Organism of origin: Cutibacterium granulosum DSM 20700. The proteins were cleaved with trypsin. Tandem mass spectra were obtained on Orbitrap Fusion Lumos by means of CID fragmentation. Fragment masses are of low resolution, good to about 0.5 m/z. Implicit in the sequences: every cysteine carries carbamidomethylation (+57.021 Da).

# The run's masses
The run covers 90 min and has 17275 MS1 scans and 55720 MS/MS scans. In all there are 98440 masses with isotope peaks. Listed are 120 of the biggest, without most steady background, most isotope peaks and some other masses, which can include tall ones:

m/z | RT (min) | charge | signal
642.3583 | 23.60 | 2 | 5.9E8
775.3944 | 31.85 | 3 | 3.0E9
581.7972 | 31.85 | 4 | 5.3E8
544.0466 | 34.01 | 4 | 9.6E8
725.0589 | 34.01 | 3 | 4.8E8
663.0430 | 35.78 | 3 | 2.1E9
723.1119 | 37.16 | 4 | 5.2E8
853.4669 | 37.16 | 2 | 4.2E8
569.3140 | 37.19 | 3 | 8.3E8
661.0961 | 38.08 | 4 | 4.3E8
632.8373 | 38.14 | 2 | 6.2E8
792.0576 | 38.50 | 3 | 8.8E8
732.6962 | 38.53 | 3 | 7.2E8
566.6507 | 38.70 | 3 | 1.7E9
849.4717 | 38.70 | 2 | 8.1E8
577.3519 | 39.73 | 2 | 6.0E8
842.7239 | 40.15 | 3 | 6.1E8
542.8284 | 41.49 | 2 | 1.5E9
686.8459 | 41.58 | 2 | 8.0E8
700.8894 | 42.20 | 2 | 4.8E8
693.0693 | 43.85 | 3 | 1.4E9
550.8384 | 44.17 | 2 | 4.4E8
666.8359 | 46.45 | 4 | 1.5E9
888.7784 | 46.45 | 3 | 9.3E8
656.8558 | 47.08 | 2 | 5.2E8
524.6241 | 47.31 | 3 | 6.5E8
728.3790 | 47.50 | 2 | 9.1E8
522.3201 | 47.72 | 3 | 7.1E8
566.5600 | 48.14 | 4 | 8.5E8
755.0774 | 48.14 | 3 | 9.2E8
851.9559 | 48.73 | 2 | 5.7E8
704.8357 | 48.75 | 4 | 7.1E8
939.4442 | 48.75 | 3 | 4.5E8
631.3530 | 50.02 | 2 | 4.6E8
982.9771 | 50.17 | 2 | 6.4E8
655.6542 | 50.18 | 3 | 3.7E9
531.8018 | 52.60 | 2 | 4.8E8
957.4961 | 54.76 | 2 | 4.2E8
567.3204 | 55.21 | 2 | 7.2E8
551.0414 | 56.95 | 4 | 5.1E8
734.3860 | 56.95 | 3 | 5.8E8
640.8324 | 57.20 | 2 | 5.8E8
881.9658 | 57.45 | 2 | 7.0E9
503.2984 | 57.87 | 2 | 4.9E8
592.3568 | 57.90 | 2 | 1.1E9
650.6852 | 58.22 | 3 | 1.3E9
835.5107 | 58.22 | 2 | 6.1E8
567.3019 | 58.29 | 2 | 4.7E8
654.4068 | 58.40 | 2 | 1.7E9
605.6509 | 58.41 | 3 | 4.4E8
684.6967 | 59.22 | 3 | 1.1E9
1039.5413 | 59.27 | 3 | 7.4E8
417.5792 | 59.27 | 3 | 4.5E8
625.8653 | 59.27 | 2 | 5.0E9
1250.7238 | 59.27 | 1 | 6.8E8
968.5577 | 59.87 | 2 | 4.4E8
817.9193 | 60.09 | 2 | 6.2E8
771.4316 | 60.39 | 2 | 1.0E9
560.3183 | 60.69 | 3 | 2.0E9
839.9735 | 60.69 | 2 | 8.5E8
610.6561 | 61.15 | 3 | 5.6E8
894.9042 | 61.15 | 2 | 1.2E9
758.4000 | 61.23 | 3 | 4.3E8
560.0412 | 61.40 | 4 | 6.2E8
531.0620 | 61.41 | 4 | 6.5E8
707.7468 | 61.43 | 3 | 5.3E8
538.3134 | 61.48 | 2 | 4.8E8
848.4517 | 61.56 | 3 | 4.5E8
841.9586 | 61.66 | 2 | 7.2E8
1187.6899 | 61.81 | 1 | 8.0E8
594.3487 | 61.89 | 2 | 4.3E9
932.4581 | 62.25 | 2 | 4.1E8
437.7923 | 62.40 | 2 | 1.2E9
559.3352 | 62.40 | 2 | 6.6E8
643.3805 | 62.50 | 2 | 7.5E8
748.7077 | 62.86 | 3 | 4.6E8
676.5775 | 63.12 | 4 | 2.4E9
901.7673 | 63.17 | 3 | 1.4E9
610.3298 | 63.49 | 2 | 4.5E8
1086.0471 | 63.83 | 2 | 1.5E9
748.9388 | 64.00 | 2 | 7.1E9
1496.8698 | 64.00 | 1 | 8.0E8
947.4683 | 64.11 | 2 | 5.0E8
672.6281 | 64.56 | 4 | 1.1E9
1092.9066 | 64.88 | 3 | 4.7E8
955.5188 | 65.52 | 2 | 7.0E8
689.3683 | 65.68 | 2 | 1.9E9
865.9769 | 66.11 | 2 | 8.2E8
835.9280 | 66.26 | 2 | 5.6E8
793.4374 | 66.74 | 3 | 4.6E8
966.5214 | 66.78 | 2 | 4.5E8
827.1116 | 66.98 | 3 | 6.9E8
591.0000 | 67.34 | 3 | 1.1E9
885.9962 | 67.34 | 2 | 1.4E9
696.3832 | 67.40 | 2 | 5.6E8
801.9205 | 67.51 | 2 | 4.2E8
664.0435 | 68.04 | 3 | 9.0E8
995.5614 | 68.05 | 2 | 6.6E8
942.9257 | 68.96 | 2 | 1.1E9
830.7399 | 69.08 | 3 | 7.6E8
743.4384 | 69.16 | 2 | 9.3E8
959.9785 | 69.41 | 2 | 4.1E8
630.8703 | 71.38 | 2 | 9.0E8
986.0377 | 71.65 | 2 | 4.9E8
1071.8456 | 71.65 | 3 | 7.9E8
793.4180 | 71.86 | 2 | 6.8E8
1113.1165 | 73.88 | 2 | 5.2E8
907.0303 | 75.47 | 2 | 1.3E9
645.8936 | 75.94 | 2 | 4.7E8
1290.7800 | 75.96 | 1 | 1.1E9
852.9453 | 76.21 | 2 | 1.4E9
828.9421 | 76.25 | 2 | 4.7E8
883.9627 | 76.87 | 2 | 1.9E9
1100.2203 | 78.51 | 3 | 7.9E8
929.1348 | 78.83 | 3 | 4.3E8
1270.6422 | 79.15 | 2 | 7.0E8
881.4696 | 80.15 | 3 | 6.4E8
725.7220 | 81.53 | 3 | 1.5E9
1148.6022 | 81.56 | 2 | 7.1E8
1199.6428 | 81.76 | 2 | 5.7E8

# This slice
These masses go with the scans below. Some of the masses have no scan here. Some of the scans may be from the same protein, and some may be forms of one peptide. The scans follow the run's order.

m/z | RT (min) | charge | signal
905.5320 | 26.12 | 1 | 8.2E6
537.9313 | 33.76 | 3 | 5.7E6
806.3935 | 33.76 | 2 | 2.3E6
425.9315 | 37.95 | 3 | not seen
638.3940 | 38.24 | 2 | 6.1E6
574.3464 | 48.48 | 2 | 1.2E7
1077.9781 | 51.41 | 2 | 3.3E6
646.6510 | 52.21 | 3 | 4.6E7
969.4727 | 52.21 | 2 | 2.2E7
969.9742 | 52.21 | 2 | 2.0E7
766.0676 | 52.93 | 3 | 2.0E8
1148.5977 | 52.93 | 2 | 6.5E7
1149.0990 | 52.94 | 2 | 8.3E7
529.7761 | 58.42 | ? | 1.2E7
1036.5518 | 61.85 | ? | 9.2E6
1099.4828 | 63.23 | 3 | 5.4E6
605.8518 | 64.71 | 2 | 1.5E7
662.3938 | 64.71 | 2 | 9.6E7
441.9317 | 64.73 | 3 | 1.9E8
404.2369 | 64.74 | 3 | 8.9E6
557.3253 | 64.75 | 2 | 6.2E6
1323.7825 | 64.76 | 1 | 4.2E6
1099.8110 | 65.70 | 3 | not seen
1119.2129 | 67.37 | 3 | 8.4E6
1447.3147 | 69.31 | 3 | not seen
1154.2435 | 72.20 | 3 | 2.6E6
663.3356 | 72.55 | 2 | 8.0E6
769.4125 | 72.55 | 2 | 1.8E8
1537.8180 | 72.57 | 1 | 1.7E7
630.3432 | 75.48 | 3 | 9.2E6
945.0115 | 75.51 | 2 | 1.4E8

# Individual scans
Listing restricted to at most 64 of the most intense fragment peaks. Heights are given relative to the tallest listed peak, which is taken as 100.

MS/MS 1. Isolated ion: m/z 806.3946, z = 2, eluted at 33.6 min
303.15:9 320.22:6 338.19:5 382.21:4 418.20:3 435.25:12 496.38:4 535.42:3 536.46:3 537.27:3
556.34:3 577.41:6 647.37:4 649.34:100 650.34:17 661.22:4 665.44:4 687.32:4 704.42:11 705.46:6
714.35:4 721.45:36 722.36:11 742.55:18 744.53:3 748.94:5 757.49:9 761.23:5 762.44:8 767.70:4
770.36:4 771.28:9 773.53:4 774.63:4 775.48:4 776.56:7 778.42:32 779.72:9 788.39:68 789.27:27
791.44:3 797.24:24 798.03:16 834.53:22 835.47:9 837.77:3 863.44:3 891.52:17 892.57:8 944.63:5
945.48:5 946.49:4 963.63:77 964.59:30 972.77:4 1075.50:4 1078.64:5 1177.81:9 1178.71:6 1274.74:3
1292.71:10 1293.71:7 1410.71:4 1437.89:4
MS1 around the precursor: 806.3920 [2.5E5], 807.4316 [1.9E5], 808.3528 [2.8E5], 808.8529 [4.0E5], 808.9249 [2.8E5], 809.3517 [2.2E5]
Ions assigned: 537.27 -> y4 | 721.45 -> y6 | 834.53 -> y7 | 963.63 -> y8 | 1078.64 -> y9 | 1177.81 -> y10 | 1292.71 -> y11 | 320.22 -> b2 | 435.25 -> b3 | 649.34 -> b5 | 778.42 -> b6 | 891.52 -> b7 | 1075.50 -> b9 | 1437.89 -> b12 | 704.42 -> y6-17 | 1274.74 -> y11-18 | 303.15 -> b2-17 | 418.20 -> b3-17 | 797.24 -> p-18^2 | 650.34 -> b5+i | 705.46 -> y6-17+i | 722.36 -> y6+i | 835.47 -> y7+i | 892.57 -> b7+i | 964.59 -> y8+i | 1178.71 -> y10+i | 1293.71 -> y11+i
Ranking:
  YRDVDEIPSQSFR - almost certain
Source protein: (4Fe-4S) protein (L860_08665, A0A9X5LU36)

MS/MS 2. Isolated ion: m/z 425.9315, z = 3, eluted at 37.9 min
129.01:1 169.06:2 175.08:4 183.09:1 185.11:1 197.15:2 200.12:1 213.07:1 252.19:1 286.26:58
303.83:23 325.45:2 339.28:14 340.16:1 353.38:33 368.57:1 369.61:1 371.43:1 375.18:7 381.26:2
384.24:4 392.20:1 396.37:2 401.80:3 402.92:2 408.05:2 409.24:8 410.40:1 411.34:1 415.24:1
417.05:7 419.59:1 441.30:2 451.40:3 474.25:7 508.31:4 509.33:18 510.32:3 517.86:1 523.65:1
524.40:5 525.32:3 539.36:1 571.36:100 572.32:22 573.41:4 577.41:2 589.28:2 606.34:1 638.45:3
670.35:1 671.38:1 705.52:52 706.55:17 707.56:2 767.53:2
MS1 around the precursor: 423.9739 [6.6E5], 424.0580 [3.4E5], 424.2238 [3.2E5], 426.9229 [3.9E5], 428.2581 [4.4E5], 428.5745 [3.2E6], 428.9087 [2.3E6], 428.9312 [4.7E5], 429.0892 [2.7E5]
Ions assigned: 175.08 -> y1 | 375.18 -> y3 | 474.25 -> y4 | 571.36 -> y5 | 286.26 -> y5^2 | 767.53 -> y7 | 384.24 -> y7^2 | 509.33 -> b5 | 303.83 -> b6^2 | 705.52 -> b7 | 353.38 -> b7^2 | 401.80 -> b8^2 | 451.40 -> b9^2 | 510.32 -> b5+i | 572.32 -> y5+i | 706.55 -> b7+i
Ranking:
  KLGPIPVPVAER - almost certain
Source protein: (4Fe-4S) protein (L860_08665, A0A9X5LU36)

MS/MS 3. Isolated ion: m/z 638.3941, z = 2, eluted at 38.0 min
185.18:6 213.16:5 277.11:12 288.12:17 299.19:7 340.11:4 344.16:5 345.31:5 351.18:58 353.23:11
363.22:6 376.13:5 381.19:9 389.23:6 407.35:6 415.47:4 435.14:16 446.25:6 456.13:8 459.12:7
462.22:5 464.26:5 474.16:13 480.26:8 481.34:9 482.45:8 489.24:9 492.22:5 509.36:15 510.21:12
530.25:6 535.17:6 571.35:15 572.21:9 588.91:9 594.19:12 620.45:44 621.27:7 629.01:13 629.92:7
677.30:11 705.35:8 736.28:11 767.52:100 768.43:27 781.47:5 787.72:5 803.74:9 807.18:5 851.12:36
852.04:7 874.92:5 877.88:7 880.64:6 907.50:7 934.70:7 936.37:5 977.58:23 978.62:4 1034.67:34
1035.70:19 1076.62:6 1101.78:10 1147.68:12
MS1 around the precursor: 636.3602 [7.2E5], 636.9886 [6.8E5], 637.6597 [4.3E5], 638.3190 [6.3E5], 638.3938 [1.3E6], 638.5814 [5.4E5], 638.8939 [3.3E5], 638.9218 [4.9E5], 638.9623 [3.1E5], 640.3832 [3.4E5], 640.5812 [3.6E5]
Same neutral mass as scan 2, at another charge and at about the same time. Shared peaks include scan 2's b5, b7, b7^2, y4, y5 and y7.
Ions assigned: 474.16 -> y4 | 571.35 -> y5 | 767.52 -> y7 | 880.64 -> y8 | 977.58 -> y9 | 489.24 -> y9^2 | 1034.67 -> y10 | 1147.68 -> y11 | 299.19 -> b3 | 509.36 -> b5 | 705.35 -> b7 | 353.23 -> b7^2 | 1101.78 -> b11 | 492.22 -> b5-17 | 481.34 -> a5 | 768.43 -> y7+i | 978.62 -> y9+i | 1035.70 -> y10+i
Ranking:
  KLGPIPVPVAER - almost certain
Source protein: (4Fe-4S) protein (L860_08665, A0A9X5LU36)

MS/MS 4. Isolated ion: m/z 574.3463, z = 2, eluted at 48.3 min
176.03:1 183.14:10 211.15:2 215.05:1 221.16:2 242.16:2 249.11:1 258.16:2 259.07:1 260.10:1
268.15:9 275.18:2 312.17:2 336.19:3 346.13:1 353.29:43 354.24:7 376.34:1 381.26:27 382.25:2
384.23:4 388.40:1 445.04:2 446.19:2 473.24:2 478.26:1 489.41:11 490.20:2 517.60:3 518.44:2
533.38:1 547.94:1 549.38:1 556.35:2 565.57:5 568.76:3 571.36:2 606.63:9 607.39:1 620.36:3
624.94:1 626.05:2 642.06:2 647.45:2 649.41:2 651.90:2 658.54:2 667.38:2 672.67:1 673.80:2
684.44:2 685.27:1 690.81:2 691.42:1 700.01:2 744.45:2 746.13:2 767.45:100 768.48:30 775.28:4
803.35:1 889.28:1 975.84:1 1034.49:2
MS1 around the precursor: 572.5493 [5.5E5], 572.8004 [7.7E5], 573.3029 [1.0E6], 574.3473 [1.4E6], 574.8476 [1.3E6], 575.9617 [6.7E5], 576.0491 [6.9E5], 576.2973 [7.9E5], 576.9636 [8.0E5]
Relative to scan 2, this peptide measures about 128.09 Da lighter. Shared peaks include that scan's y5, y7 and y7^2. Moved by the same mass: scan 2's b5 to 381.26 (b4 here).
Ions assigned: 571.36 -> y5 | 767.45 -> y7 | 384.23 -> y7^2 | 489.41 -> y9^2 | 268.15 -> b3 | 381.26 -> b4 | 353.29 -> a4 | 565.57 -> p-18^2 | 382.25 -> b4+i | 768.48 -> y7+i
Ranking:
  LGPIPVPVAER - about even
Source protein: (4Fe-4S) protein (L860_08665, A0A9X5LU36), if the peptide is right

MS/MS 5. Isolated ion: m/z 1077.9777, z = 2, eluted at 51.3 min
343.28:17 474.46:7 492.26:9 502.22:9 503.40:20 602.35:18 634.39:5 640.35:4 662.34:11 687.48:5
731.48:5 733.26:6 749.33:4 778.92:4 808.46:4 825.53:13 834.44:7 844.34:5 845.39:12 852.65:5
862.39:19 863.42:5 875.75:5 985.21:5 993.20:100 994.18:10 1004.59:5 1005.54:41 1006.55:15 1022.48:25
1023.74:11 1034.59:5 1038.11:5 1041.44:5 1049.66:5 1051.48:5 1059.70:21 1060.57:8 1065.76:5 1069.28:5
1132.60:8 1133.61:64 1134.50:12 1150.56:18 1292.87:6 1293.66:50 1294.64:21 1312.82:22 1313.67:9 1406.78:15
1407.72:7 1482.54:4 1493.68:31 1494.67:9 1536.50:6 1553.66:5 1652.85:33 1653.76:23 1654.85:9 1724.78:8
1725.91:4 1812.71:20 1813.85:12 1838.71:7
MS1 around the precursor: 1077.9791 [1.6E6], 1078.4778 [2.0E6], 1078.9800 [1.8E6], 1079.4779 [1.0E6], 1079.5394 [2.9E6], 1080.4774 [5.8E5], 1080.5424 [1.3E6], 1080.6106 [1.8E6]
Ions assigned: 343.28 -> y3 | 503.40 -> y4 | 602.35 -> y5 | 845.39 -> y7 | 1005.54 -> y8 | 1133.61 -> y10 | 1293.66 -> y11 | 1406.78 -> y12 | 1493.68 -> y13 | 1724.78 -> y15 | 993.20 -> y17^2 | 1049.66 -> y18^2 | 502.22 -> b5 | 662.34 -> b6 | 749.33 -> b7 | 862.39 -> b8 | 1022.48 -> b9 | 1150.56 -> b11 | 1553.66 -> b14 | 1652.85 -> b15 | 1812.71 -> b16 | 844.34 -> b8-18 | 1004.59 -> b9-18 | 1132.60 -> b11-18 | 1536.50 -> b14-17 | 474.46 -> a5 | 634.39 -> a6 | 834.44 -> a8 | 1051.48 -> a10 | 863.42 -> b8+i | 1006.55 -> y8+i | 1134.50 -> y10+i | 1294.64 -> y11+i | 1494.67 -> y13+i | 1725.91 -> y15+i | 1813.85 -> b16+i
Ranking:
  GLPYACSLCGACNEVCPVK - almost certain
Source protein: (4Fe-4S) protein (L860_08665, A0A9X5LU36)

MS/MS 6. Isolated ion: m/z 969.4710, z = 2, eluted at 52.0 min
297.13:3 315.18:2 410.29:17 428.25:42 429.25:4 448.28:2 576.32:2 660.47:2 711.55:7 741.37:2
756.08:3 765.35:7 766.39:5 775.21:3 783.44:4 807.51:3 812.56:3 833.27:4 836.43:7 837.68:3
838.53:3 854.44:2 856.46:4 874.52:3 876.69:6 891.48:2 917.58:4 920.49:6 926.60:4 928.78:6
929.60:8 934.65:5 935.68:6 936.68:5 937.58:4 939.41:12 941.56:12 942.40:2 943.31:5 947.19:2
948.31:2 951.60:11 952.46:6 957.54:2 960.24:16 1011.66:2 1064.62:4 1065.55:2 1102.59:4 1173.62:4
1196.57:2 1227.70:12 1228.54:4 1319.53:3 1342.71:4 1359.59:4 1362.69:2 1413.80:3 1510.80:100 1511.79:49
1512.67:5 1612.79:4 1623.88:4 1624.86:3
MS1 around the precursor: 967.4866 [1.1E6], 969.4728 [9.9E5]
Ions assigned: 448.28 -> y4 | 765.35 -> y7 | 836.43 -> y8 | 935.68 -> y9 | 1064.62 -> y10 | 1227.70 -> y11 | 1413.80 -> y13 | 1510.80 -> y14 | 756.08 -> y14^2 | 1623.88 -> y15 | 812.56 -> y15^2 | 876.69 -> y16^2 | 315.18 -> b3 | 428.25 -> b4 | 711.55 -> b7 | 874.52 -> b8 | 1102.59 -> b10 | 1173.62 -> b11 | 1359.59 -> b13 | 917.58 -> y9-18 | 297.13 -> b3-18 | 410.29 -> b4-18 | 856.46 -> b8-18 | 960.24 -> p-18^2 | 429.25 -> b4+i | 766.39 -> y7+i | 936.68 -> y9+i | 1065.55 -> y10+i | 1228.54 -> y11+i | 1511.79 -> y14+i | 1624.86 -> y15+i
Ranking:
  ADKIPADYEVAGEMGLMK - almost certain
Source protein: (4Fe-4S) protein (L860_08665, A0A9X5LU36)

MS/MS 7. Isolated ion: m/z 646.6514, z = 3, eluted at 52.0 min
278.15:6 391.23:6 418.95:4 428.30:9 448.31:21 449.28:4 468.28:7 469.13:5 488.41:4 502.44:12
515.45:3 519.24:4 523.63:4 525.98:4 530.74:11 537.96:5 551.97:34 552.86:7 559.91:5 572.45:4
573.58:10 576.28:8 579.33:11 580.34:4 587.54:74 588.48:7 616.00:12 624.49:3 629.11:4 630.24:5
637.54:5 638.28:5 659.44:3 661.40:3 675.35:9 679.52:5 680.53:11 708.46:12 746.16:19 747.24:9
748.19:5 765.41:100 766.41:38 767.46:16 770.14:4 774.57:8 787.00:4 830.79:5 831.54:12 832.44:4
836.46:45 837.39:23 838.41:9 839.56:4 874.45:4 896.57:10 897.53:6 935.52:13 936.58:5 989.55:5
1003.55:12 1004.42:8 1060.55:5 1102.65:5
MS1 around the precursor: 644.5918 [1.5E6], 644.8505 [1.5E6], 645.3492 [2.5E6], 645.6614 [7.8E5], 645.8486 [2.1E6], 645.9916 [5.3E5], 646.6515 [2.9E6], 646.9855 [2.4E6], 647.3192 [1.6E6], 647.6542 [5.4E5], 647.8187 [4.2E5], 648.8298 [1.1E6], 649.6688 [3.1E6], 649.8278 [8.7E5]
Same neutral mass as scan 6, in a different charge state and at about the same time. The peaks in common include that scan's b4, b8, b10, y4, y7, y8 and y9.
Ions assigned: 278.15 -> y2 | 391.23 -> y3 | 448.31 -> y4 | 579.33 -> y5 | 708.46 -> y6 | 765.41 -> y7 | 836.46 -> y8 | 935.52 -> y9 | 468.28 -> y9^2 | 428.30 -> b4 | 874.45 -> b8 | 1003.55 -> b9 | 502.44 -> b9^2 | 1102.65 -> b10 | 551.97 -> b10^2 | 587.54 -> b11^2 | 616.00 -> b12^2 | 680.53 -> b13^2 | 746.16 -> b14^2 | 774.57 -> b15^2 | 896.57 -> b17^2 | 449.28 -> y4+i | 580.34 -> y5+i | 766.41 -> y7+i | 837.39 -> y8+i | 936.58 -> y9+i | 1004.42 -> b9+i
Ranking:
  ADKIPADYEVAGEMGLMK - almost certain
Source protein: (4Fe-4S) protein (L860_08665, A0A9X5LU36)

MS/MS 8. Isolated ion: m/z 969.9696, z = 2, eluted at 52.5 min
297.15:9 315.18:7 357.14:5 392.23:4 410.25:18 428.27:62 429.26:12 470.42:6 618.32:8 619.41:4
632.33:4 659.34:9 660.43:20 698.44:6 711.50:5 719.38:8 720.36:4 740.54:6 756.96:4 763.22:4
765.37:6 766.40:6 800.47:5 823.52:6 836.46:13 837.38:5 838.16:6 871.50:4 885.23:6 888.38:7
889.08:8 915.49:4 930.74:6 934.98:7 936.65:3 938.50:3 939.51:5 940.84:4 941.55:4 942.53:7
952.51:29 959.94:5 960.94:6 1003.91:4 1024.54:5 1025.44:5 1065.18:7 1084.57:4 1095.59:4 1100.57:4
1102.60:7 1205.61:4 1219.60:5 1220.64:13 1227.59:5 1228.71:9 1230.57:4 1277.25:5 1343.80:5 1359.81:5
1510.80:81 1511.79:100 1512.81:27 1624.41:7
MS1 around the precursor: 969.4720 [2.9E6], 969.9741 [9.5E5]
Ions assigned: 765.37 -> y7 | 836.46 -> y8 | 1227.59 -> y11 | 1510.80 -> y14 | 315.18 -> b3 | 428.27 -> b4 | 711.50 -> b7 | 1102.60 -> b10 | 1230.57 -> b12 | 1359.81 -> b13 | 297.15 -> b3-18 | 410.25 -> b4-18 | 1084.57 -> b10-18 | 429.26 -> b4+i | 837.38 -> y8+i
Ranking:
  ADKIPADYEVAGEMGLMK at M+1 - highly likely
Source protein: (4Fe-4S) protein (L860_08665, A0A9X5LU36)

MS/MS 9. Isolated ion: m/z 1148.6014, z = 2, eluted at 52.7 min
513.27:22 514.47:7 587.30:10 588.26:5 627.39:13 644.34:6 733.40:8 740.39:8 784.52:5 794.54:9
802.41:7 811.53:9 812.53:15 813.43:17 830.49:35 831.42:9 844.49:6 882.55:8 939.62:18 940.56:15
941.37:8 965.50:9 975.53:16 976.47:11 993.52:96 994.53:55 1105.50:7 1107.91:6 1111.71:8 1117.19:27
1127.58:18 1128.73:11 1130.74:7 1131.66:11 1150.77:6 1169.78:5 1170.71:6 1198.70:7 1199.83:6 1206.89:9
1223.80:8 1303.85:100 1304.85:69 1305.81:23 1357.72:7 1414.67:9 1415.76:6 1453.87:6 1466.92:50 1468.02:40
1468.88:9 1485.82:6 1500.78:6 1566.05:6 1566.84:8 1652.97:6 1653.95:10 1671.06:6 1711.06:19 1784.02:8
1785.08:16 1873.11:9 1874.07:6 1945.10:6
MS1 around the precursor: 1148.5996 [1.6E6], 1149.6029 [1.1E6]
Ions assigned: 513.27 -> y4 | 627.39 -> y5 | 740.39 -> y6 | 811.53 -> y7 | 882.55 -> y8 | 939.62 -> y9 | 1206.89 -> y12 | 1303.85 -> y13 | 1466.92 -> y14 | 1566.05 -> y15 | 1652.97 -> y16 | 1873.11 -> y18 | 587.30 -> b6 | 644.34 -> b7 | 830.49 -> b9 | 993.52 -> b10 | 1357.72 -> b14 | 1414.67 -> b15 | 1485.82 -> b16 | 1784.02 -> b19 | 794.54 -> y7-17 | 812.53 -> b9-18 | 813.43 -> b9-17 | 975.53 -> b10-18 | 802.41 -> a9 | 965.50 -> a10 | 514.47 -> y4+i | 831.42 -> b9+i | 976.47 -> b10-18+i | 994.53 -> b10+i | 1304.85 -> y13+i | 1415.76 -> b15+i | 1468.02 -> y14+i | 1874.07 -> y18+i
Ranking:
  TGGHAYGSVYPGPIGAALNPQLR - almost certain
Source protein: (4Fe-4S) protein (L860_08665, A0A9X5LU36)

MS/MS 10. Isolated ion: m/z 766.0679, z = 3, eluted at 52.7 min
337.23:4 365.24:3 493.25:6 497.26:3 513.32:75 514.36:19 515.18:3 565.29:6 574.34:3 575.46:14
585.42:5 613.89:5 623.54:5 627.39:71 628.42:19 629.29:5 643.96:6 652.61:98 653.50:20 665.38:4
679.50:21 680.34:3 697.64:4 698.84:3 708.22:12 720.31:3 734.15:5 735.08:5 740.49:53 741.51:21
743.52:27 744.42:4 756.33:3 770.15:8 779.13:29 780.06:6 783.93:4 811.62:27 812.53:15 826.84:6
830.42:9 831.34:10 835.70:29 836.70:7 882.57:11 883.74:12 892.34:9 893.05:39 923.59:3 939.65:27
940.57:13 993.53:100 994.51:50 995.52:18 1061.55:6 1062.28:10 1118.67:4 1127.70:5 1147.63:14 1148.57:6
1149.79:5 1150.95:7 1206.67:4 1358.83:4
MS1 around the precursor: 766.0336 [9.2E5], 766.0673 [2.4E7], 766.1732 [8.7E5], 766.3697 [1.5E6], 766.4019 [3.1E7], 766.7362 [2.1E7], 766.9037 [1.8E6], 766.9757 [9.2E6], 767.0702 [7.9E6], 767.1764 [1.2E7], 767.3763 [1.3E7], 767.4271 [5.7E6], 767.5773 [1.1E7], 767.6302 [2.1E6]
The same neutral mass as scan 9, at another charge and at about the same time. The peaks in common include that scan's b10, y4, y5, y6, y7, y8, y9 and y12.
Ions assigned: 513.32 -> y4 | 627.39 -> y5 | 740.49 -> y6 | 811.62 -> y7 | 882.57 -> y8 | 939.65 -> y9 | 575.46 -> y11^2 | 1206.67 -> y12 | 652.61 -> y13^2 | 734.15 -> y14^2 | 830.42 -> b9 | 993.53 -> b10 | 497.26 -> b10^2 | 1147.63 -> b12 | 574.34 -> b12^2 | 679.50 -> b14^2 | 708.22 -> b15^2 | 743.52 -> b16^2 | 779.13 -> b17^2 | 835.70 -> b18^2 | 892.34 -> b19^2 | 565.29 -> b12-18^2 | 613.89 -> b13-18^2 | 883.74 -> b19-18^2 | 514.36 -> y4+i | 628.42 -> y5+i | 741.51 -> y6+i | 812.53 -> y7+i | 940.57 -> y9+i | 994.51 -> b10+i | 1148.57 -> b12+i
Ranking:
  TGGHAYGSVYPGPIGAALNPQLR - almost certain
Source protein: (4Fe-4S) protein (L860_08665, A0A9X5LU36)

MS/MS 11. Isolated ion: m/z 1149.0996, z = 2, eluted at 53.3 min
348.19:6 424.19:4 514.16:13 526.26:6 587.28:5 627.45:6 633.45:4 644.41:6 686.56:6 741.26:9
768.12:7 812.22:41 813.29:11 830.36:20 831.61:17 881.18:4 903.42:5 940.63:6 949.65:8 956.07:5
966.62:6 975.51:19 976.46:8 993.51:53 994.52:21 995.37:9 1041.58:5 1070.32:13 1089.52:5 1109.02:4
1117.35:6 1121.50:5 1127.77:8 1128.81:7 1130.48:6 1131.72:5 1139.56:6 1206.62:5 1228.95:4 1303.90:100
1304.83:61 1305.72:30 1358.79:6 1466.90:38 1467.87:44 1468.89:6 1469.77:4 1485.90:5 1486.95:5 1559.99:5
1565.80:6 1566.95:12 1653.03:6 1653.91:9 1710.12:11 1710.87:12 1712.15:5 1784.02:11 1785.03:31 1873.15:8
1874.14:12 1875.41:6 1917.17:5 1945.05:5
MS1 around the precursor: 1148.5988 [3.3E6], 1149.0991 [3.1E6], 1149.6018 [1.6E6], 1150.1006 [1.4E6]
Ions assigned: 514.16 -> y4 | 741.26 -> y6 | 940.63 -> y9 | 1467.87 -> y14 | 1566.95 -> y15 | 1653.91 -> y16 | 1710.87 -> y17 | 1874.14 -> y18 | 1945.05 -> y19 | 1041.58 -> y20^2 | 1070.32 -> y21^2 | 424.19 -> b5 | 587.28 -> b6 | 644.41 -> b7 | 830.36 -> b9 | 993.51 -> b10 | 1485.90 -> b16 | 1784.02 -> b19 | 975.51 -> b10-18 | 812.22 -> y7 or b9-18 | 976.46 -> b10-18+i | 994.52 -> b10+i | 1468.89 -> y14+i
Ranking:
  TGGHAYGSVYPGPIGAALNPQ(+0.98)LR - about even
  TGGHAYGSVYPGPIGAALNPQLR at M+1 - less likely
  TGGHAYGSVYPGPIGAALN(+0.98)PQLR - less likely
Source protein: (4Fe-4S) protein (L860_08665, A0A9X5LU36)

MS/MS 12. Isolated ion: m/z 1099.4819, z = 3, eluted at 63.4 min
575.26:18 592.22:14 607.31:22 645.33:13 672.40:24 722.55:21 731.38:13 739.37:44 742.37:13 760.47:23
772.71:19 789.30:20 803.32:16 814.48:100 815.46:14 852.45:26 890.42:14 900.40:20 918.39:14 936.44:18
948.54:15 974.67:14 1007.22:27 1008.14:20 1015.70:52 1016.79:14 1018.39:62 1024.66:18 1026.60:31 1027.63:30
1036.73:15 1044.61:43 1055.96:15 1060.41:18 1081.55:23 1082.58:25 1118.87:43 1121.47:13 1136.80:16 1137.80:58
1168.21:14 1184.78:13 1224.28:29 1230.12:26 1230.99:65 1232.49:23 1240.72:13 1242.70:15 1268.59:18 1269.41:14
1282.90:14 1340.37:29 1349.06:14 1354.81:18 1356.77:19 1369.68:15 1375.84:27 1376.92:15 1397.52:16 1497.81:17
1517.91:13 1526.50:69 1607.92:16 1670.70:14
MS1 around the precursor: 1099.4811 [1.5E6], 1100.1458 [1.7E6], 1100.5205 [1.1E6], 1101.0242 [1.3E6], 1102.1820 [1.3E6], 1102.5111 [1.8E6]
Ions assigned: 592.22 -> y5 | 739.37 -> y6 | 852.45 -> y7 | 814.48 -> y14^2 | 900.40 -> y16^2 | 1015.70 -> y18^2 | 1230.12 -> y22^2 | 1526.50 -> y27^2 | 1497.81 -> b13 | 575.26 -> y5-17 | 1055.96 -> y28^3 or y19-18^2
Ranking:
  MNPYNSMWSGVTEGDGPQEQHVIFMDNGR - highly likely
Source protein: (4Fe-4S) protein (L860_08665, A0A9X5LU36)

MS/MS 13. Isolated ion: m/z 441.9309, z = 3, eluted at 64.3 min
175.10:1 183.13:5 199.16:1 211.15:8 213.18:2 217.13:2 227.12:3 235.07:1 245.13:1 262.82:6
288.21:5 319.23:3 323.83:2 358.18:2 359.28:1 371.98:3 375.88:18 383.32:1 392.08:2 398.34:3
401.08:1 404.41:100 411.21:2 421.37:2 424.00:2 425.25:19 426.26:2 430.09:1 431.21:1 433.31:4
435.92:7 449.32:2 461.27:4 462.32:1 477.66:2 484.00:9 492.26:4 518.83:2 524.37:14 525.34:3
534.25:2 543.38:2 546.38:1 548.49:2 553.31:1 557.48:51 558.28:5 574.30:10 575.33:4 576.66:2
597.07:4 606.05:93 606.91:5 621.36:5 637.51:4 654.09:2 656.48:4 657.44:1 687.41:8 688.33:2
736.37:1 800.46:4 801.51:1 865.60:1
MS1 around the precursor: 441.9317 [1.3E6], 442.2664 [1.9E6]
Ions assigned: 288.21 -> y2 | 425.25 -> y3 | 524.37 -> y4 | 262.82 -> y4^2 | 637.51 -> y5 | 319.23 -> y5^2 | 375.88 -> y6^2 | 433.31 -> y7^2 | 484.00 -> y8^2 | 557.48 -> y9^2 | 606.05 -> y10^2 | 404.41 -> y10^3 | 211.15 -> b2 | 574.30 -> b5 | 687.41 -> b6 | 800.46 -> b7 | 518.83 -> b9^2 | 183.13 -> a2 | 426.26 -> y3+i | 525.34 -> y4+i | 688.33 -> b6+i | 801.51 -> b7+i
Ranking:
  IPFTDILVHLR - almost certain
Source protein: (4Fe-4S) protein (L860_08665, A0A9X5LU36)

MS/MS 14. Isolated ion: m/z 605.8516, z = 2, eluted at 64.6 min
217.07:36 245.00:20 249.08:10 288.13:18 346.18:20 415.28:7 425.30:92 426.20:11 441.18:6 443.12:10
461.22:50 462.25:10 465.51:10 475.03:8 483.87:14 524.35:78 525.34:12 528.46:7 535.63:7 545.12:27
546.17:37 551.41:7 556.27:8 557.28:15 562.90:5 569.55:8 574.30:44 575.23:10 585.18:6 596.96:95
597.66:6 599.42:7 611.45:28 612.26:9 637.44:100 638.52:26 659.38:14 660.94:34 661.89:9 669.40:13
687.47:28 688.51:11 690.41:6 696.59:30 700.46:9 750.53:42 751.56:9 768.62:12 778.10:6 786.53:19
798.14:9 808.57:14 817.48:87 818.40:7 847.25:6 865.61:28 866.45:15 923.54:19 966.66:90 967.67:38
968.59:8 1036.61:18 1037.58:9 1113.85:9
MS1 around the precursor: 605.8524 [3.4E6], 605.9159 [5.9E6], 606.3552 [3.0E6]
Compared with scan 13, this peptide measures about 113.08 Da lighter. The two peak together, so the shorter may have broken off the longer in the ion source. The peaks in common include that scan's y2, y3, y4, y5 and y8^2. Shifted by that mass: scan 13's b5 to 461.22 (b4 here), b6 to 574.30 (b5 here), b7 to 687.47 (b6 here).
Ions assigned: 288.13 -> y2 | 425.30 -> y3 | 524.35 -> y4 | 637.44 -> y5 | 750.53 -> y6 | 865.61 -> y7 | 966.66 -> y8 | 483.87 -> y8^2 | 346.18 -> b3 | 461.22 -> b4 | 574.30 -> b5 | 687.47 -> b6 | 786.53 -> b7 | 923.54 -> b8 | 1036.61 -> b9 | 443.12 -> b4-18 | 556.27 -> b5-18 | 669.40 -> b6-18 | 217.07 -> a2 | 659.38 -> a6 | 557.28 -> y9^2 or b5-17 | 596.96 -> p-18^2 | 426.20 -> y3+i | 462.25 -> b4+i | 525.34 -> y4+i | 575.23 -> b5+i | 638.52 -> y5+i | 688.51 -> b6+i | 751.56 -> y6+i | 866.45 -> y7+i | 967.67 -> y8+i | 1037.58 -> b9+i
Ranking:
  PFTDILVHLR - almost certain
Source protein: (4Fe-4S) protein (L860_08665, A0A9X5LU36)

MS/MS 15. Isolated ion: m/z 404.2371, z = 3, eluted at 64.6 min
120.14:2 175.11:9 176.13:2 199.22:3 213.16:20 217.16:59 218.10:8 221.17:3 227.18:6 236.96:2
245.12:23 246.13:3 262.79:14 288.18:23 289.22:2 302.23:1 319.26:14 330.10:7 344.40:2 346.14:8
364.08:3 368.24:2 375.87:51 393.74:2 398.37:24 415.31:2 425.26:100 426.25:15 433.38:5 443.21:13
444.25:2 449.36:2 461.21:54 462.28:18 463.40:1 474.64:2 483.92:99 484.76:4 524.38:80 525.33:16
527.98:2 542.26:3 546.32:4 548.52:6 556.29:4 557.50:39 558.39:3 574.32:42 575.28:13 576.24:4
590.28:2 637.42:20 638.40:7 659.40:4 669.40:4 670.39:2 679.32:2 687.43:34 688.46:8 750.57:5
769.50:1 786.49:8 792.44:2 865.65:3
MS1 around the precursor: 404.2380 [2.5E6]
Same neutral mass as scan 14, at another charge and at about the same time. Recurring here: that scan's b7, y2, y3, y4, y5, y6, y7 and y8^2.
Ions assigned: 175.11 -> y1 | 288.18 -> y2 | 425.26 -> y3 | 524.38 -> y4 | 262.79 -> y4^2 | 637.42 -> y5 | 319.26 -> y5^2 | 750.57 -> y6 | 375.87 -> y6^2 | 865.65 -> y7 | 433.38 -> y7^2 | 483.92 -> y8^2 | 557.50 -> y9^2 | 245.12 -> b2 | 346.14 -> b3 | 461.21 -> b4 | 574.32 -> b5 | 687.43 -> b6 | 344.40 -> b6^2 | 786.49 -> b7 | 393.74 -> b7^2 | 227.18 -> b2-18 | 443.21 -> b4-18 | 556.29 -> b5-18 | 669.40 -> b6-18 | 217.16 -> a2 | 213.16 -> y3^2 or y5^3 | 398.37 -> p-18^3 | 426.25 -> y3+i | 444.25 -> b4-18+i | 525.33 -> y4+i | 575.28 -> b5+i | 638.40 -> y5+i | 688.46 -> b6+i
Ranking:
  PFTDILVHLR - almost certain
Source protein: (4Fe-4S) protein (L860_08665, A0A9X5LU36)

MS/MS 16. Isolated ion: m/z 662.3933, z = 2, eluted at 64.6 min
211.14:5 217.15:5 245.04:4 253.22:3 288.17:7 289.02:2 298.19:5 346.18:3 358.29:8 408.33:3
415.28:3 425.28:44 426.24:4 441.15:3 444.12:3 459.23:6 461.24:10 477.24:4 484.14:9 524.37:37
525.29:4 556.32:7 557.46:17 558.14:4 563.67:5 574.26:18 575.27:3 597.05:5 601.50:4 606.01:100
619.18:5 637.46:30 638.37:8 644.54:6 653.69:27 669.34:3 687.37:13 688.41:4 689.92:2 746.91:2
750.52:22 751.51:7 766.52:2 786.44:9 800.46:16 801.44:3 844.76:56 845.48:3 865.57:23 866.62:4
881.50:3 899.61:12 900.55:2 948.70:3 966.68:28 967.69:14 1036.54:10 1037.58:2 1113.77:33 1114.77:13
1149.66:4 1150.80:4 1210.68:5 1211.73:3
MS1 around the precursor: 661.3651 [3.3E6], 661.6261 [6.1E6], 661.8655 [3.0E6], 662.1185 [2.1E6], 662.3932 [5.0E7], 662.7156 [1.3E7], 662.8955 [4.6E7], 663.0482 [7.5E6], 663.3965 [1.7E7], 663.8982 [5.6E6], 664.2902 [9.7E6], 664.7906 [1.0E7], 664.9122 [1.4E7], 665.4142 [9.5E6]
The same neutral mass as scan 13, at another charge and at about the same time. The peaks in common include scan 13's b7, y2, y3, y4, y5, y8^2, y9^2 and y10^2.
Ions assigned: 288.17 -> y2 | 425.28 -> y3 | 524.37 -> y4 | 637.46 -> y5 | 750.52 -> y6 | 865.57 -> y7 | 966.68 -> y8 | 484.14 -> y8^2 | 1113.77 -> y9 | 557.46 -> y9^2 | 1210.68 -> y10 | 606.01 -> y10^2 | 211.14 -> b2 | 358.29 -> b3 | 459.23 -> b4 | 574.26 -> b5 | 687.37 -> b6 | 800.46 -> b7 | 899.61 -> b8 | 1036.54 -> b9 | 1149.66 -> b10 | 408.33 -> y3-17 | 556.32 -> b5-18 | 669.34 -> b6-18 | 881.50 -> b8-18 | 653.69 -> p-18^2 | 426.24 -> y3+i | 525.29 -> y4+i | 575.27 -> b5+i | 638.37 -> y5+i | 688.41 -> b6+i | 751.51 -> y6+i | 801.44 -> b7+i | 866.62 -> y7+i | 900.55 -> b8+i | 967.69 -> y8+i | 1037.58 -> b9+i | 1114.77 -> y9+i | 1211.73 -> y10+i
Ranking:
  IPFTDILVHLR - almost certain
Source protein: (4Fe-4S) protein (L860_08665, A0A9X5LU36)

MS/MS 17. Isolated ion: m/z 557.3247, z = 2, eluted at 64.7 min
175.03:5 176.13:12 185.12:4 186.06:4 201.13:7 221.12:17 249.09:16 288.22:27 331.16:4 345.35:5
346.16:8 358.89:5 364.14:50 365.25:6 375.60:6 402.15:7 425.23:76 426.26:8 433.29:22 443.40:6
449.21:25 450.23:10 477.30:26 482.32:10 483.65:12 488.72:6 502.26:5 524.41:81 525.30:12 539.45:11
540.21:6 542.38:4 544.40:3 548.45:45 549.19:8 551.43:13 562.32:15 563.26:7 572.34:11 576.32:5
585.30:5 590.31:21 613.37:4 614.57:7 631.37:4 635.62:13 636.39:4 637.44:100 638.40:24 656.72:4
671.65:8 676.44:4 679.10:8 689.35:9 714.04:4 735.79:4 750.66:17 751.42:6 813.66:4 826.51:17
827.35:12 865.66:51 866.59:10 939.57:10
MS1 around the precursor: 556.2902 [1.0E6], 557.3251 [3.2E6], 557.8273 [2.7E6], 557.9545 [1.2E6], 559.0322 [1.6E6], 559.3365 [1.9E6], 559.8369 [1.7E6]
Against scan 14, the neutral mass is about 97.05 Da lighter. Shared peaks include that scan's y2, y3, y4, y5, y6 and y7. Moved by the same mass: that scan's b3 to 249.09 (b2 here), b4 to 364.14 (b3 here), b5 to 477.30 (b4 here), b6 to 590.31 (b5 here), b7 to 689.35 (b6 here).
Ions assigned: 175.03 -> y1 | 288.22 -> y2 | 425.23 -> y3 | 524.41 -> y4 | 637.44 -> y5 | 750.66 -> y6 | 865.66 -> y7 | 433.29 -> y7^2 | 249.09 -> b2 | 364.14 -> b3 | 477.30 -> b4 | 590.31 -> b5 | 689.35 -> b6 | 826.51 -> b7 | 939.57 -> b8 | 346.16 -> b3-18 | 572.34 -> b5-18 | 221.12 -> a2 | 562.32 -> a5 | 548.45 -> p-18^2 | 365.25 -> b3+i | 426.26 -> y3+i | 525.30 -> y4+i | 638.40 -> y5+i | 827.35 -> b7+i | 866.59 -> y7+i
Ranking:
  FTDILVHLR - almost certain
Source protein: (4Fe-4S) protein (L860_08665, A0A9X5LU36)

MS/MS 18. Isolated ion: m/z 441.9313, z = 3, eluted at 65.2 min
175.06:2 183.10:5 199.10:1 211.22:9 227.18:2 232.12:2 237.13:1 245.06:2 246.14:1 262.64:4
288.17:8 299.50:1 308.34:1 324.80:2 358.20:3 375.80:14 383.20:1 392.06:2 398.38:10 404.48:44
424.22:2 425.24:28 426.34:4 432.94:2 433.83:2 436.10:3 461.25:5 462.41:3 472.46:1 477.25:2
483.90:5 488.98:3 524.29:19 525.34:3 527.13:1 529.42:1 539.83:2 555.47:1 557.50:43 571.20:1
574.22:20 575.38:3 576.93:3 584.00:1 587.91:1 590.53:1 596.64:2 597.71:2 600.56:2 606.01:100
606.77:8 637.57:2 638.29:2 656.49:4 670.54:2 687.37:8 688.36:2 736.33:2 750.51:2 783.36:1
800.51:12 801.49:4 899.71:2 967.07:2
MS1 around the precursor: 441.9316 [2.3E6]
The same neutral mass as scan 16, at another charge. Shared peaks include scan 16's b7, y2, y3, y4, y6, y8^2, y9^2 and y10^2.
Ions assigned: 288.17 -> y2 | 425.24 -> y3 | 524.29 -> y4 | 262.64 -> y4^2 | 750.51 -> y6 | 375.80 -> y6^2 | 483.90 -> y8^2 | 557.50 -> y9^2 | 606.01 -> y10^2 | 404.48 -> y10^3 | 211.22 -> b2 | 358.20 -> b3 | 574.22 -> b5 | 687.37 -> b6 | 800.51 -> b7 | 424.22 -> y7-18^2 | 398.38 -> y10-18^3 | 183.10 -> a2 | 426.34 -> y3+i | 525.34 -> y4+i | 688.36 -> b6+i | 801.49 -> b7+i
Ranking:
  IPFTDILVHLR - almost certain
Source protein: (4Fe-4S) protein (L860_08665, A0A9X5LU36)

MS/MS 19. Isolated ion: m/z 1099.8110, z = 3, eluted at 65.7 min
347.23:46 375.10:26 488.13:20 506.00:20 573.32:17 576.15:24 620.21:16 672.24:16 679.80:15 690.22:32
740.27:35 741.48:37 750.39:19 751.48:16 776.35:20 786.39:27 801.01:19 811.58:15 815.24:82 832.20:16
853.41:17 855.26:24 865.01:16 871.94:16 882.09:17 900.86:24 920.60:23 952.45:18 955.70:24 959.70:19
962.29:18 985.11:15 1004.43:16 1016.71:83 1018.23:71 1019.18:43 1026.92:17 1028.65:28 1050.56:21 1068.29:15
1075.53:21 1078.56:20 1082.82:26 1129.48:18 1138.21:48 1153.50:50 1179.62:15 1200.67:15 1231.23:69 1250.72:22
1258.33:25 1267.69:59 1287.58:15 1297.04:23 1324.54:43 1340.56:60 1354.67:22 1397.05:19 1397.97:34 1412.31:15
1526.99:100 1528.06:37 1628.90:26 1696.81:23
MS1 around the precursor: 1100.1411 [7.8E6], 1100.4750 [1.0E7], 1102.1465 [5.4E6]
Ions assigned: 347.23 -> y3 | 740.27 -> y6 | 853.41 -> y7 | 952.45 -> y8 | 786.39 -> y13^2 | 1628.90 -> y14 | 815.24 -> y14^2 | 900.86 -> y16^2 | 1397.05 -> y25^2 | 1526.99 -> y27^2 | 1018.23 -> y27^3 | 620.21 -> b5 | 1267.69 -> b11 | 1200.67 -> y10-17 | 488.13 -> b4-18
Ranking:
  MNPYNSMWSGVTEGDGPQEQHVIFMDN(+0.98)GR - highly likely
Source protein: (4Fe-4S) protein (L860_08665, A0A9X5LU36)

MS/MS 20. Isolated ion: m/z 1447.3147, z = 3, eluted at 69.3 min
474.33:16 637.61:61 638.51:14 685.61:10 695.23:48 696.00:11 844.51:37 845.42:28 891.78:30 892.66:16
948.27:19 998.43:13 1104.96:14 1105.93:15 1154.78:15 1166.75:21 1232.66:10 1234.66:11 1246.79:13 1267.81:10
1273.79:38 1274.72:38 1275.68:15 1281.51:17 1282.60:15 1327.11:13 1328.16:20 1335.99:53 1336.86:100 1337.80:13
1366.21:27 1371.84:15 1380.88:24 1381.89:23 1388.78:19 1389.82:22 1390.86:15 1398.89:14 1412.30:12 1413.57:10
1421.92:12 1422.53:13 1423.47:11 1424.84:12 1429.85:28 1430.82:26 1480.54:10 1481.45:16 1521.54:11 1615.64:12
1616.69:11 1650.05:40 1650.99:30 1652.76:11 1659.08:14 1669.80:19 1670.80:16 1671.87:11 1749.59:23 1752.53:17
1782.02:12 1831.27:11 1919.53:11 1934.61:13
Ions assigned: 474.33 -> y4 | 844.51 -> y8 | 1273.79 -> y12 | 637.61 -> y12^2 | 1388.78 -> y13 | 695.23 -> y13^2 | 1782.02 -> y16 | 891.78 -> y16^2 | 1335.99 -> y24^2 | 1421.92 -> y26^2 | 1267.81 -> b11 | 1669.80 -> b15 | 1104.96 -> b20^2 | 1371.84 -> y13-17 | 1652.76 -> b15-17 | 948.27 -> y17^2 or y26^3 | 1274.72 -> y12+i | 1670.80 -> b15+i
Ranking:
  MNPYNSMWSGVTEGDGPQEQHVIFMDN(+0.98)GRTDALADELGR at M+1 - less likely
  MNPYNSMWSGVTEGDGPQEQ(+0.98)HVIFMDN(+0.98)GRTDALADELGR - less likely
  MNPYNSMWSGVTEGDGPQ(+0.98)EQHVIFMDN(+0.98)GRTDALADELGR - less likely
Source protein: (4Fe-4S) protein (L860_08665, A0A9X5LU36), if the peptide is right

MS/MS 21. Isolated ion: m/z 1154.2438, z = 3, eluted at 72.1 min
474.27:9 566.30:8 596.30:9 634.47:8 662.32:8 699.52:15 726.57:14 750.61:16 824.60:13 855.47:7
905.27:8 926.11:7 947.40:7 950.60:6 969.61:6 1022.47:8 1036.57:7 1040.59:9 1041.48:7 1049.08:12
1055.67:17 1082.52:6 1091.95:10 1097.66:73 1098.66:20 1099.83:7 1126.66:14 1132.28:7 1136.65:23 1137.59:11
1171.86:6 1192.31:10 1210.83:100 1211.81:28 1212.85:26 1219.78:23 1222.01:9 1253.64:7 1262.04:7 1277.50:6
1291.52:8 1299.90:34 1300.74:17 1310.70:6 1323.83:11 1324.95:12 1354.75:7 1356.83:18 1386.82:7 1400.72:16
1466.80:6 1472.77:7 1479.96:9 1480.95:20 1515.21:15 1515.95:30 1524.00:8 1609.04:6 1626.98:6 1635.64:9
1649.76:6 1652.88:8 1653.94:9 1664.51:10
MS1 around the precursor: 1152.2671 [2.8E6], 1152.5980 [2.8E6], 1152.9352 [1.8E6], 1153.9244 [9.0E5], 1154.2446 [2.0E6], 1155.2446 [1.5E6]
Ions assigned: 750.61 -> y6 | 1210.83 -> y10 | 1323.83 -> y11 | 726.57 -> y12^2 | 824.60 -> y14^2 | 1219.78 -> y21^2 | 1299.90 -> y22^2 | 1479.96 -> y25^2 | 1515.21 -> y26^2 | 1097.66 -> y28^3 | 662.32 -> b6 | 1022.47 -> b9 | 1310.70 -> b12 | 1652.88 -> b15 | 474.27 -> a5 | 634.47 -> a6 | 1211.81 -> y10+i | 1653.94 -> b15+i
Ranking:
  GLPYACSLCGACNEVCPVKIPFTDILVHLR at M+1 - highly likely
Source protein: (4Fe-4S) protein (L860_08665, A0A9X5LU36)

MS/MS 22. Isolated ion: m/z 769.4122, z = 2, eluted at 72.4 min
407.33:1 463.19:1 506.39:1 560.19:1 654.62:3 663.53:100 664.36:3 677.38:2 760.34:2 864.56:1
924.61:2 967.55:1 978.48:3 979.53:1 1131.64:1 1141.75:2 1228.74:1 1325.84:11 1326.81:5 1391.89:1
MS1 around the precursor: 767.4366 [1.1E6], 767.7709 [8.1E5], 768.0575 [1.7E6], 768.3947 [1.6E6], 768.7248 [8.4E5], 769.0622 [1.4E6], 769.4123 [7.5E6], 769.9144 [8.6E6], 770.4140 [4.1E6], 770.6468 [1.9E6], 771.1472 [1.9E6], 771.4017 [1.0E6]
Ions assigned: 407.33 -> y3 | 506.39 -> y4 | 978.48 -> y8 | 1325.84 -> y11 | 663.53 -> y11^2 | 1131.64 -> b10 | 654.62 -> y11-18^2 | 979.53 -> y8+i | 1326.81 -> y11+i
Ranking:
  VLPSYDDLEVFLK - almost certain
Source protein: (4Fe-4S) protein (L860_08665, A0A9X5LU36)

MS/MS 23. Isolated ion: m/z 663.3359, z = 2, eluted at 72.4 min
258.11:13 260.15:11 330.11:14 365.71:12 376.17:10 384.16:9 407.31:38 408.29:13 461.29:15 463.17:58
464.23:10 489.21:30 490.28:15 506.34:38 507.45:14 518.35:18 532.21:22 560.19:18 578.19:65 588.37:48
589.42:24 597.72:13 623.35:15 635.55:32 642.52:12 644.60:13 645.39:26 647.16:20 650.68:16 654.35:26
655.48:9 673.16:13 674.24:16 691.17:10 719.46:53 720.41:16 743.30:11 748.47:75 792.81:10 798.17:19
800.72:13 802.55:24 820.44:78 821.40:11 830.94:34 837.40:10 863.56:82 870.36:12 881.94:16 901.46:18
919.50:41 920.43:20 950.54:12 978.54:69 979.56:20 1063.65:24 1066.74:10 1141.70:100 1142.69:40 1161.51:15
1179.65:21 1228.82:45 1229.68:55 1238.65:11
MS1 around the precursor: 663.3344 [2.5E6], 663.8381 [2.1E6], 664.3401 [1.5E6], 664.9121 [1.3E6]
Compared with scan 22, this peptide measures about 212.15 Da lighter. The two peak together, so the shorter may have broken off the longer in the ion source. Shared peaks include scan 22's y3, y4 and y8. Shifted by that mass: scan 22's b10 to 919.50 (b8 here).
Ions assigned: 260.15 -> y2 | 407.31 -> y3 | 506.34 -> y4 | 635.55 -> y5 | 748.47 -> y6 | 863.56 -> y7 | 978.54 -> y8 | 1141.70 -> y9 | 1228.82 -> y10 | 463.17 -> b4 | 578.19 -> b5 | 691.17 -> b6 | 820.44 -> b7 | 919.50 -> b8 | 1066.74 -> b9 | 1179.65 -> b10 | 330.11 -> b3-18 | 560.19 -> b5-18 | 901.46 -> b8-18 | 1161.51 -> b10-18 | 654.35 -> p-18^2 | 408.29 -> y3+i | 464.23 -> b4+i | 507.45 -> y4+i | 821.40 -> b7+i | 920.43 -> b8+i | 979.56 -> y8+i | 1142.69 -> y9+i
Ranking:
  PSYDDLEVFLK - almost certain
Source protein: (4Fe-4S) protein (L860_08665, A0A9X5LU36)

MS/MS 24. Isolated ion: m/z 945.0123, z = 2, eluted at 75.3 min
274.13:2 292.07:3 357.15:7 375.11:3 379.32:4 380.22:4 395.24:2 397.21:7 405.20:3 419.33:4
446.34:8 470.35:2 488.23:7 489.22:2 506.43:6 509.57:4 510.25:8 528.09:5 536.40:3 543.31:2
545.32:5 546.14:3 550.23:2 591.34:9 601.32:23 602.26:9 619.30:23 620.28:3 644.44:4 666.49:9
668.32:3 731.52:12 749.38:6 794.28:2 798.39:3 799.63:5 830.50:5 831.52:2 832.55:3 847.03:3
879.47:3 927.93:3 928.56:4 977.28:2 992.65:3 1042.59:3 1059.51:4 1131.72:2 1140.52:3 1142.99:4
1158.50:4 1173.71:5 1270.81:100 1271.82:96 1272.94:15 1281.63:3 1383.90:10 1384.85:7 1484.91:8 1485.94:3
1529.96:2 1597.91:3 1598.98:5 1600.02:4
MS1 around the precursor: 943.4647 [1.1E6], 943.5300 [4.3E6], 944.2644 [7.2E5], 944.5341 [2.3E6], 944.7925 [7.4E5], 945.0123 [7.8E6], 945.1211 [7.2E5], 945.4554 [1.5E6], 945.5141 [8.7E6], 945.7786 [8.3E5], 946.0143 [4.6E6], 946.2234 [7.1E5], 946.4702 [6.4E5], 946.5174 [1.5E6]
Ions assigned: 446.34 -> y4 | 545.32 -> y5 | 644.44 -> y6 | 731.52 -> y7 | 830.50 -> y8 | 1173.71 -> y11 | 1270.81 -> y12 | 1383.90 -> y13 | 1484.91 -> y14 | 1597.91 -> y15 | 799.63 -> y15^2 | 292.07 -> b2 | 405.20 -> b3 | 619.30 -> b5 | 1059.51 -> b9 | 1158.50 -> b10 | 274.13 -> b2-18 | 488.23 -> b4-18 | 601.32 -> b5-18 | 928.56 -> b8-18 | 591.34 -> a5 | 602.26 -> b5-18+i | 620.28 -> b5+i | 831.52 -> y8+i | 1271.82 -> y12+i | 1384.85 -> y13+i | 1485.94 -> y14+i
Ranking:
  MCLTLPETLVSVVGIEK - almost certain
Source protein: (4Fe-4S) protein (L860_08665, A0A9X5LU36)

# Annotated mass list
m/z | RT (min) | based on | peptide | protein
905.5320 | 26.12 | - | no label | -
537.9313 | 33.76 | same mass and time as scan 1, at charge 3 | YRDVDEIPSQSFR | (4Fe-4S) protein (A0A9X5LU36)
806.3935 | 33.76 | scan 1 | YRDVDEIPSQSFR | (4Fe-4S) protein (A0A9X5LU36)
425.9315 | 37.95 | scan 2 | KLGPIPVPVAER | (4Fe-4S) protein (A0A9X5LU36)
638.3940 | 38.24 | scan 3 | KLGPIPVPVAER | (4Fe-4S) protein (A0A9X5LU36)
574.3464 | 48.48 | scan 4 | LGPIPVPVAER (uncertain) | (4Fe-4S) protein (A0A9X5LU36), if the peptide is right
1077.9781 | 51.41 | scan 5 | GLPYACSLCGACNEVCPVK | (4Fe-4S) protein (A0A9X5LU36)
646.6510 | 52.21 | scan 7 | ADKIPADYEVAGEMGLMK | (4Fe-4S) protein (A0A9X5LU36)
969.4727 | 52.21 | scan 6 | ADKIPADYEVAGEMGLMK | (4Fe-4S) protein (A0A9X5LU36)
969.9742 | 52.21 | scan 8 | ADKIPADYEVAGEMGLMK at M+1 | (4Fe-4S) protein (A0A9X5LU36)
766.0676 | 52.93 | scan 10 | TGGHAYGSVYPGPIGAALNPQLR | (4Fe-4S) protein (A0A9X5LU36)
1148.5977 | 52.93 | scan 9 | TGGHAYGSVYPGPIGAALNPQLR | (4Fe-4S) protein (A0A9X5LU36)
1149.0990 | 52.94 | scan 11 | TGGHAYGSVYPGPIGAALNPQ(+0.98)LR (uncertain) | (4Fe-4S) protein (A0A9X5LU36)
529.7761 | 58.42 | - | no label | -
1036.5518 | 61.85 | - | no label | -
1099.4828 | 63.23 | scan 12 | MNPYNSMWSGVTEGDGPQEQHVIFMDNGR | (4Fe-4S) protein (A0A9X5LU36)
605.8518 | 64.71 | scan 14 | PFTDILVHLR | (4Fe-4S) protein (A0A9X5LU36)
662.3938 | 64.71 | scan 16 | IPFTDILVHLR | (4Fe-4S) protein (A0A9X5LU36)
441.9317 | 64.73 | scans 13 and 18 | IPFTDILVHLR | (4Fe-4S) protein (A0A9X5LU36)
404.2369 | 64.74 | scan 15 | PFTDILVHLR | (4Fe-4S) protein (A0A9X5LU36)
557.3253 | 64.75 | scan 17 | FTDILVHLR | (4Fe-4S) protein (A0A9X5LU36)
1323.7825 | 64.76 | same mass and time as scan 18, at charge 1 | IPFTDILVHLR | (4Fe-4S) protein (A0A9X5LU36)
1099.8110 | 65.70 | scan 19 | MNPYNSMWSGVTEGDGPQEQHVIFMDN(+0.98)GR | (4Fe-4S) protein (A0A9X5LU36)
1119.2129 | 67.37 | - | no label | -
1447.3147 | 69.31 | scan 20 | MNPYNSMWSGVTEGDGPQEQHVIFMDN(+0.98)GRTDALADELGR at M+1 (only a guess) | (4Fe-4S) protein (A0A9X5LU36), if the peptide is right
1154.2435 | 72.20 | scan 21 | GLPYACSLCGACNEVCPVKIPFTDILVHLR at M+1 | (4Fe-4S) protein (A0A9X5LU36)
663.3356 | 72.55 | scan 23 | PSYDDLEVFLK | (4Fe-4S) protein (A0A9X5LU36)
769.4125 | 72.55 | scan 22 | VLPSYDDLEVFLK | (4Fe-4S) protein (A0A9X5LU36)
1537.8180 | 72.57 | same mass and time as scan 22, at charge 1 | VLPSYDDLEVFLK | (4Fe-4S) protein (A0A9X5LU36)
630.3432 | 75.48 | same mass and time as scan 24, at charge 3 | MCLTLPETLVSVVGIEK | (4Fe-4S) protein (A0A9X5LU36)
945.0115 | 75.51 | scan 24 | MCLTLPETLVSVVGIEK | (4Fe-4S) protein (A0A9X5LU36)

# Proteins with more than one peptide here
- Scans 1, 2, 3, 5, 6, 7, 8, 9, 10, 11, 12, 13, 14, 15, 16, 17, 18, 19, 21, 22, 23 and 24: 13 peptides of (4Fe-4S) protein (L860_08665, A0A9X5LU36). These scans cover residues 258-287, 298-326, 357-379, 388-417, 426-443, 473-484 and 488-500 of its 510 residues. Scans 4 and 20 may belong here too.